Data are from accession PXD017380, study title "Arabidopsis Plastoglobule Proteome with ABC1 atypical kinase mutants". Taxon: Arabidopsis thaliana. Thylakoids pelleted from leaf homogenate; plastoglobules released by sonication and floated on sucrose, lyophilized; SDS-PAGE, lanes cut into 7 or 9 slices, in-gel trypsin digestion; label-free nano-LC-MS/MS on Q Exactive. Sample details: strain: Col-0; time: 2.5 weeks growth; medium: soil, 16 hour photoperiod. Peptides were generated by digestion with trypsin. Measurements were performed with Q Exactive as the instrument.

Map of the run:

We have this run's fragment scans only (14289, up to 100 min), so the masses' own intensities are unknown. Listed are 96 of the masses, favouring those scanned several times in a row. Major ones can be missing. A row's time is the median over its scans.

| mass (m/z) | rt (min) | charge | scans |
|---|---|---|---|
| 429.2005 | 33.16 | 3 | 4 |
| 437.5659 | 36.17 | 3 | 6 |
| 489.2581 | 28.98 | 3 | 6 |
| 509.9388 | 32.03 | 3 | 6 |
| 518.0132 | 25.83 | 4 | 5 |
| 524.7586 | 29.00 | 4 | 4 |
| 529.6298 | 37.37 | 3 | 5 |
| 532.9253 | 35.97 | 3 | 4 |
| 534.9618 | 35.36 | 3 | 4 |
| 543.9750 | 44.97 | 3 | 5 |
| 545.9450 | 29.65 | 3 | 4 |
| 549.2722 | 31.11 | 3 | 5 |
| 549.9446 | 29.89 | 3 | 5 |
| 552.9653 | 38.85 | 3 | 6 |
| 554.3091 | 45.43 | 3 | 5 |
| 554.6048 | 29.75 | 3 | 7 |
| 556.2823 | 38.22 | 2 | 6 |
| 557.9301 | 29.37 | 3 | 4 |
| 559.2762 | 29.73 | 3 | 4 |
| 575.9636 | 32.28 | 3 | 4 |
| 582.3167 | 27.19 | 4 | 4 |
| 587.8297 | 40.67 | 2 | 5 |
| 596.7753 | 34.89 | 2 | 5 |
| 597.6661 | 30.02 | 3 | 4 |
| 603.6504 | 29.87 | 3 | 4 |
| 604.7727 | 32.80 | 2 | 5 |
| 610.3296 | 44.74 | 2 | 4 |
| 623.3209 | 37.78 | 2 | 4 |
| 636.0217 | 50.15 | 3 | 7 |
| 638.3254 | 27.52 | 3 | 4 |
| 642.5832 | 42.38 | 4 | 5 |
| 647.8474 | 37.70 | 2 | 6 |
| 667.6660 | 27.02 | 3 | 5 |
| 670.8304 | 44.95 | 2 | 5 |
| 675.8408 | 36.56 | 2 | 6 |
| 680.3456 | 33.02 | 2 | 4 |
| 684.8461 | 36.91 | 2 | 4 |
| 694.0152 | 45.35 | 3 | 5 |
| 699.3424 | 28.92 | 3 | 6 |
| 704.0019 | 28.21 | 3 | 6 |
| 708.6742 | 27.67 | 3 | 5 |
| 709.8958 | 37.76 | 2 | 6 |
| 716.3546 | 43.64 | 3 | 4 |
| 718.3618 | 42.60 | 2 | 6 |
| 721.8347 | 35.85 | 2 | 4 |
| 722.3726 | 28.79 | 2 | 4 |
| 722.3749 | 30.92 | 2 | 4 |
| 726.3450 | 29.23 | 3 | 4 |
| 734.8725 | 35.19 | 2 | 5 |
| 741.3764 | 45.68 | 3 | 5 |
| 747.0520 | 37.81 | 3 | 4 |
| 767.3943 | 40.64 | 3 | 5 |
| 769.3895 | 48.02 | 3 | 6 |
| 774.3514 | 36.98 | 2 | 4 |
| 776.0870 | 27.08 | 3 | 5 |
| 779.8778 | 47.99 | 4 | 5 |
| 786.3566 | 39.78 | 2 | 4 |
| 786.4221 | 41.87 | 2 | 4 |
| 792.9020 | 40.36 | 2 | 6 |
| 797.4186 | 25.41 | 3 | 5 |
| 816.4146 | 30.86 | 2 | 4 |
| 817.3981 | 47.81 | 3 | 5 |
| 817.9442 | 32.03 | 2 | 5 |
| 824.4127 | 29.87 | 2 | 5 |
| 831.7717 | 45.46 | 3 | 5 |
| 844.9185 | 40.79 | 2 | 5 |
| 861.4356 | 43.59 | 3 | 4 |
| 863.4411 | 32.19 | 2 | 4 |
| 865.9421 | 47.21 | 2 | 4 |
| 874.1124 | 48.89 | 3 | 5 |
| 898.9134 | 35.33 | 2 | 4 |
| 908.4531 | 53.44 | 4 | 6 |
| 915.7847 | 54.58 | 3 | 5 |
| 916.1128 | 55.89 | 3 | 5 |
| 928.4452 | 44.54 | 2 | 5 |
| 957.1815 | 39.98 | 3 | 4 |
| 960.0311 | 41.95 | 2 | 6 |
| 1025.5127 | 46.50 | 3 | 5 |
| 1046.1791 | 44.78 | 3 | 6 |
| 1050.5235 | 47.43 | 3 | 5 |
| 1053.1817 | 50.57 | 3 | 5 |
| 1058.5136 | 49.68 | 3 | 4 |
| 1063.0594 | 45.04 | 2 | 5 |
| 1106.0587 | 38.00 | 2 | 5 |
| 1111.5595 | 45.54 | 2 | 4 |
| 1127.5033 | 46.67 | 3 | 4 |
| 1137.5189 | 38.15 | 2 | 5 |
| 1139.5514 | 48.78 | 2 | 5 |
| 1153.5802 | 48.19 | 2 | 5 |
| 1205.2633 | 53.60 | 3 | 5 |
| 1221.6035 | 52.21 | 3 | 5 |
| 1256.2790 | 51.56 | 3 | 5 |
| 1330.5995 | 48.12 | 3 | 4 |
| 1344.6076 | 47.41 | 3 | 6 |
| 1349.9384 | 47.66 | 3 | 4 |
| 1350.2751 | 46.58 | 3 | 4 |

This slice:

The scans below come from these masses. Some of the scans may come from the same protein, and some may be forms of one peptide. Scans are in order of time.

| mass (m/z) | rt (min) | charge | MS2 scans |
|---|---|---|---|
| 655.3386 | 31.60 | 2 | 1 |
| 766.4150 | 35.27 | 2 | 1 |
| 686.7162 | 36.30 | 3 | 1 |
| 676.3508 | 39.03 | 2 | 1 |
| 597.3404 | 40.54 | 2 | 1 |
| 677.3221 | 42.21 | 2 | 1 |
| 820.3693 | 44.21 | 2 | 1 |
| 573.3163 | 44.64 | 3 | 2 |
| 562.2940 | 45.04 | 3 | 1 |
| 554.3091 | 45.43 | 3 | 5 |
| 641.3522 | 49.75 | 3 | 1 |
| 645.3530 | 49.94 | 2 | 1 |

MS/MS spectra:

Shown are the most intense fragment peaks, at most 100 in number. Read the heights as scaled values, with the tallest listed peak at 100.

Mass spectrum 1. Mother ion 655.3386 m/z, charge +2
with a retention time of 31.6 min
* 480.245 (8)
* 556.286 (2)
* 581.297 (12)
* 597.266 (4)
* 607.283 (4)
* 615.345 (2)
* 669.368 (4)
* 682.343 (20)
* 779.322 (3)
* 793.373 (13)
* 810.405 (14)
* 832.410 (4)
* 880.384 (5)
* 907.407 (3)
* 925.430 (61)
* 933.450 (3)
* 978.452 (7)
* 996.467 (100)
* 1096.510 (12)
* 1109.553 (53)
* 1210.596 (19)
Possible sequences:
1. VTLADQTTFDAK, 0.99
Protein: Protease Do-like 1, chloroplastic (DEGP1, O22609)
What each peak is: y4+ at 480.245, y5+ at 581.297, y6+ at 682.343, y7-NH3+ at 793.373, y7+ at 810.405, y8+ at 925.430, y9-H2O+ at 978.452, y9+ at 996.467, y10+ at 1109.553, y11+ at 1210.596

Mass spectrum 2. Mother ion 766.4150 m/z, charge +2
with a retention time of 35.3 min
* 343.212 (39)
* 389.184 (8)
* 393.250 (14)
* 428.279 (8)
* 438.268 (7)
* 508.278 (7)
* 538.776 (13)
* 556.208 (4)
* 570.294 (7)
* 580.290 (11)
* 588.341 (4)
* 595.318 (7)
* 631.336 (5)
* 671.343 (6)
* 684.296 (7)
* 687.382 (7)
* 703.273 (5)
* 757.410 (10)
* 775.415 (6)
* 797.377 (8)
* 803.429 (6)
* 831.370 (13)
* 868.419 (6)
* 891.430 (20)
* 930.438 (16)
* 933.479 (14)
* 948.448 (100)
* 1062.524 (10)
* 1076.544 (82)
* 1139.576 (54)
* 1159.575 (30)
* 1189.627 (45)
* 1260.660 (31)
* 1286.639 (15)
Possible sequences:
1. GTLALKGGYYDFVK, 0.99
Protein: Beta carbonic anhydrase 1, chloroplastic (BCA1, P27140)
What each peak is: y3+ at 393.250, b5-H2O+ at 438.268, y4+ at 508.278, y9++ at 538.776, b11++ at 570.294, y10++ at 595.318, y5+ at 671.343, y12++ at 687.382, p-H2O++ at 757.410, y7+ at 891.430, y8-H2O+ at 930.438, y8+ at 948.448, y9+ at 1076.544, b11+ at 1139.576, y10+ at 1189.627, y11+ at 1260.660, b12+ at 1286.639

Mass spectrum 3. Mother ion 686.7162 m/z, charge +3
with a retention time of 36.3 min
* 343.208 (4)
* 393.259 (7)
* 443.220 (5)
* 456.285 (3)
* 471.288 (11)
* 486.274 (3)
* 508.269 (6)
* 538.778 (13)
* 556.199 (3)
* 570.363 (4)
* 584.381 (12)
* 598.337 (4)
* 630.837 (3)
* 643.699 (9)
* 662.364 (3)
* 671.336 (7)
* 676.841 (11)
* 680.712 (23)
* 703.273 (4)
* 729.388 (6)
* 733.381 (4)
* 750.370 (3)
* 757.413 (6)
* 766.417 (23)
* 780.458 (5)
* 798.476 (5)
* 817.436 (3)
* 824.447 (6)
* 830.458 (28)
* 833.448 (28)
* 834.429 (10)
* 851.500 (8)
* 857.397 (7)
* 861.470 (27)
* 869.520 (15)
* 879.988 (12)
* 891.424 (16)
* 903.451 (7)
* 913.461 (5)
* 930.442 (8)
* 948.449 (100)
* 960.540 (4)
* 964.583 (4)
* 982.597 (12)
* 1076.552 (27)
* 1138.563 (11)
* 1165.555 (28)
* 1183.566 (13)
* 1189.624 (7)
Compared with scan 2, this peptide measures about 526.31 Da heavier. The peaks in common include that scan's y4+, y5+, y7+, y8+, y9+, y9++ and y10+. Shifted by that mass, divided by the ion's charge: that scan's b11++ to 833.448 (b16++ here).
Possible sequences:
1. EGLVKGTLALKGGYYDFVK, 0.99
Protein: Beta carbonic anhydrase 1, chloroplastic (BCA1, P27140)
What each peak is: y4+ at 508.269, y9++ at 538.778, y11++ at 630.837, y18+++ at 643.699, y5+ at 671.336, p-H2O+++ at 680.712, y13-NH3++ at 729.388, y14-H2O++ at 757.413, y14++ at 766.417, b8-H2O+ at 780.458, b8+ at 798.476, b16-H2O++ at 824.447, y15++ at 830.458, b16++ at 833.448, b9-H2O+ at 851.500, b9+ at 869.520, y16++ at 879.988, y7+ at 891.424, y8-H2O+ at 930.442, y8+ at 948.449, b10-H2O+ at 964.583, b10+ at 982.597, y9+ at 1076.552, y10+ at 1189.624

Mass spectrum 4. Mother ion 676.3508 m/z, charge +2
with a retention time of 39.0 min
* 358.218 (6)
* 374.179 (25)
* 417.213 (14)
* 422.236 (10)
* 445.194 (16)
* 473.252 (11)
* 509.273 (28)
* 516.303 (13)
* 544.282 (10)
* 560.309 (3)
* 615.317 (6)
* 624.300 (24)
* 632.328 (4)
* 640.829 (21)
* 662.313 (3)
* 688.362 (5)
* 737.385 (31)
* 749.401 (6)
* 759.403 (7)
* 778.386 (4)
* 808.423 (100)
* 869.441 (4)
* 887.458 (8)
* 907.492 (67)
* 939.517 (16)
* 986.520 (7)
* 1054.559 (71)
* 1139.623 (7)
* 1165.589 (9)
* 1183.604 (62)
Possible sequences:
1. APEFVALDSGAFK, 0.99
Protein: Single-stranded DNA-binding protein WHY1, chloroplastic (WHY1, Q9M9S3)
What each peak is: y5+ at 509.273, b5+ at 544.282, b6+ at 615.317, y6+ at 624.300, y12++ at 640.829, y7+ at 737.385, y8+ at 808.423, y9+ at 907.492, y10+ at 1054.559, y11-H2O+ at 1165.589, y11+ at 1183.604

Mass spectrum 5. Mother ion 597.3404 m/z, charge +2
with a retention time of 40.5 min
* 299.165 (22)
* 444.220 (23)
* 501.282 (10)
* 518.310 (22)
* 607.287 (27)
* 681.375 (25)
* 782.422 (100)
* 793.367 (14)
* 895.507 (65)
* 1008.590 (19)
Possible sequences:
1. ANLLTYPFVR, 0.99
Protein: Beta carbonic anhydrase 1, chloroplastic (BCA1, P27140) (or a close relative)
What each peak is: y4-NH3+ at 501.282, y4+ at 518.310, y5+ at 681.375, y6+ at 782.422, y7+ at 895.507, y8+ at 1008.590

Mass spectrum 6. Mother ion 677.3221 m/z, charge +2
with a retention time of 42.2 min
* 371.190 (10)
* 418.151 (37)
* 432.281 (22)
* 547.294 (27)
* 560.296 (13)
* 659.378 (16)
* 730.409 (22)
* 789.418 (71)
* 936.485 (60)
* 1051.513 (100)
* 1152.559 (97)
Possible sequences:
1. NSTDFIEDWVK, 0.99
Protein: Beta carbonic anhydrase 1, chloroplastic (BCA1, P27140) (or a close relative)
What each peak is: y4+ at 547.294, y6+ at 789.418, y7+ at 936.485, y8+ at 1051.513, y9+ at 1152.559

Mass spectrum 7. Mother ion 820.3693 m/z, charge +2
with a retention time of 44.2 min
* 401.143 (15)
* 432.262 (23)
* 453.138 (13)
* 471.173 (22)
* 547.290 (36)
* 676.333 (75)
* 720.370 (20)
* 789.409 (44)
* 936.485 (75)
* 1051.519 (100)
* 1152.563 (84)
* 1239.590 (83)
Relative to scan 6, this peptide measures about 286.09 Da heavier. The peaks in common include scan 6's y4+, y6+, y7+, y8+ and y9+.
Possible sequences:
1. DGNNSTDFIEDWVK, 0.99
Protein: Beta carbonic anhydrase 1, chloroplastic (BCA1, P27140) (or a close relative)
What each peak is: b4+ at 401.143, y3+ at 432.262, y4+ at 547.290, y5+ at 676.333, y6+ at 789.409, y7+ at 936.485, y8+ at 1051.519, y9+ at 1152.563, y10+ at 1239.590

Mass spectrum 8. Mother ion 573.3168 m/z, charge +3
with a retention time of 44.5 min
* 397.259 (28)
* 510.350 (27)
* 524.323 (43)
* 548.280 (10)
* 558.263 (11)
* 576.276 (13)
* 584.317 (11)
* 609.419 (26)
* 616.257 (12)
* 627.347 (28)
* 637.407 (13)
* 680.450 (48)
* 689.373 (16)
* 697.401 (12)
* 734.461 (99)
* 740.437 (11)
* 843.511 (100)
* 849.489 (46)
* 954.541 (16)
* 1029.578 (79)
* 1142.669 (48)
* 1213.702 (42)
Possible sequences:
1. YGGVGAAIE[Carbamidomethyl]YAVLHLK, 0.40
2. another sequence or form, 0.60
Protein: Beta carbonic anhydrase 1, chloroplastic (BCA1, P27140), if the peptide is right
What each peak is: y3+ at 397.259, y4+ at 510.350, b7-H2O+ at 558.263, b7+ at 576.276, y5+ at 609.419, y6+ at 680.450, b8+ at 689.373, y14-H2O++ at 740.437, y7+ at 843.511, y8+ at 1029.578, y9+ at 1142.669, y10+ at 1213.702

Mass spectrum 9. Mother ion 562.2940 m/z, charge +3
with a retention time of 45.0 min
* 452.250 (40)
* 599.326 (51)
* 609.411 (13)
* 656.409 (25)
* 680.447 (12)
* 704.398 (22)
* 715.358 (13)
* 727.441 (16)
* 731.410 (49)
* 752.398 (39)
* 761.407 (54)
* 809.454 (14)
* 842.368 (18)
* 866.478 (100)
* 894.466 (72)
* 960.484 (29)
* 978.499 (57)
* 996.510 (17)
Possible sequences:
1. YGGVGAAIEYAVLHLK, carrying an aluminium ion in place of three protons (+23.958 Da) at an undetermined site, 0.40
2. another sequence or form, 0.60
Protein: Beta carbonic anhydrase 1, chloroplastic (BCA1, P27140), if the peptide is right
What each peak is: y5+ at 609.411, y6+ at 680.447, y15-H2O++ at 752.398, y15++ at 761.407, b9+ at 842.368, y8-H2O+ at 978.499, y8+ at 996.510

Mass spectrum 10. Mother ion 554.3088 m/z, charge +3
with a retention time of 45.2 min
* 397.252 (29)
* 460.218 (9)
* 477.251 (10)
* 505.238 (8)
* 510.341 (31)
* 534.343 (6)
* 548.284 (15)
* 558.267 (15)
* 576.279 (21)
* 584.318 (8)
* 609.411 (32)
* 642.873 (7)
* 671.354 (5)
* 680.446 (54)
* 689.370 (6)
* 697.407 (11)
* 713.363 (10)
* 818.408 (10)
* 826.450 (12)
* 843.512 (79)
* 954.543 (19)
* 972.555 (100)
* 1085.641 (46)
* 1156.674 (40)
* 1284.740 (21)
Possible sequences:
1. YGGVGAAIEYAVLHLK, 0.99
Protein: Beta carbonic anhydrase 1, chloroplastic (BCA1, P27140)
What each peak is: y3+ at 397.252, a6+ at 477.251, b6+ at 505.238, y4+ at 510.341, a7+ at 548.284, b7-H2O+ at 558.267, b7+ at 576.279, y5+ at 609.411, y12++ at 642.873, b8-H2O+ at 671.354, y6+ at 680.446, b8+ at 689.370, b9+ at 818.408, y7+ at 843.512, y8-H2O+ at 954.543, y8+ at 972.555, y9+ at 1085.641, y10+ at 1156.674, y12+ at 1284.740

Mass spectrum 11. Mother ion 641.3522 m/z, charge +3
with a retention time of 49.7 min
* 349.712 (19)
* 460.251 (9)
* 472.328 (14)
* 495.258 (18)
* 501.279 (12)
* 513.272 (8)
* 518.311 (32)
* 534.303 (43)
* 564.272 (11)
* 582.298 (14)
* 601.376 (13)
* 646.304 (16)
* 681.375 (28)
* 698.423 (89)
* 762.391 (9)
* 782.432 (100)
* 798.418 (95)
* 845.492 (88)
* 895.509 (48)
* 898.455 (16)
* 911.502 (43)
Possible sequences: no confident match

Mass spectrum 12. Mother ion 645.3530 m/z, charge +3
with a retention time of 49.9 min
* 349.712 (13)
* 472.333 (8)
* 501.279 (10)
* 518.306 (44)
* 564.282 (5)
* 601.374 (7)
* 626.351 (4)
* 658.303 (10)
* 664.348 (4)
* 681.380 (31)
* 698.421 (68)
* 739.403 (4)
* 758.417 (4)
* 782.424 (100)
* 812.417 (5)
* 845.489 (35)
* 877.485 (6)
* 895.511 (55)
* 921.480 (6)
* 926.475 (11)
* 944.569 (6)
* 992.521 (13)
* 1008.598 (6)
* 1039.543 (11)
Possible sequences:
1. [Formyl]-EAVNVSLANLLTYPFVR, 0.20
2. EAVNVS[Formyl]LANLLTYPFVR, 0.15
3. another sequence or form, 0.65
Protein: Beta carbonic anhydrase 1, chloroplastic (BCA1, P27140) (or a close relative), if the peptide is right
What each peak is (first sequence): y4-NH3+ at 501.279, y4+ at 518.306, y5-NH3+ at 664.348, y5+ at 681.380, y6+ at 782.424, b8+ at 812.417, y7-H2O+ at 877.485, y7+ at 895.511, b9+ at 926.475, y8+ at 1008.598, b10+ at 1039.543

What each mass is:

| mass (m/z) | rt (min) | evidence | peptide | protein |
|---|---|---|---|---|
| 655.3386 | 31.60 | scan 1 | VTLADQTTFDAK | DEGP1 |
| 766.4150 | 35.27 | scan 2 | GTLALKGGYYDFVK | BCA1 |
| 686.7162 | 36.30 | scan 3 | EGLVKGTLALKGGYYDFVK | BCA1 |
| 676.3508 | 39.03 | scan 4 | APEFVALDSGAFK | WHY1 |
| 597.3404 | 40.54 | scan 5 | ANLLTYPFVR | BCA1 (or a close relative) |
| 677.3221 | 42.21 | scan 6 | NSTDFIEDWVK | BCA1 (or a close relative) |
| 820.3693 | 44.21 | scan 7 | DGNNSTDFIEDWVK | BCA1 (or a close relative) |
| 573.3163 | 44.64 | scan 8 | YGGVGAAIE[Carbamidomethyl]YAVLHLK (only a guess) | BCA1, if the peptide is right |
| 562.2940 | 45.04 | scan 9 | YGGVGAAIEYAVLHLK + an aluminium ion in place of three protons (+23.958 Da) (site open) (only a guess) | BCA1, if the peptide is right |
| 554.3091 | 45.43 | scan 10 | YGGVGAAIEYAVLHLK | BCA1 |
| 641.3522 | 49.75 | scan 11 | no label | - |
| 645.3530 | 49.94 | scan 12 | [Formyl]-EAVNVSLANLLTYPFVR (only a guess) | BCA1 (or a close relative), if the peptide is right |

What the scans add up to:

- Scans 2, 3, 5, 6, 7 and 10: 6 peptides of Beta carbonic anhydrase 1, chloroplastic (BCA1, P27140). These scans cover residues 203-218, 242-255 and 290-318 of its 347 residues. 3 of the peptides could also come from a close relative. Scans 8, 9 and 12 may belong here too.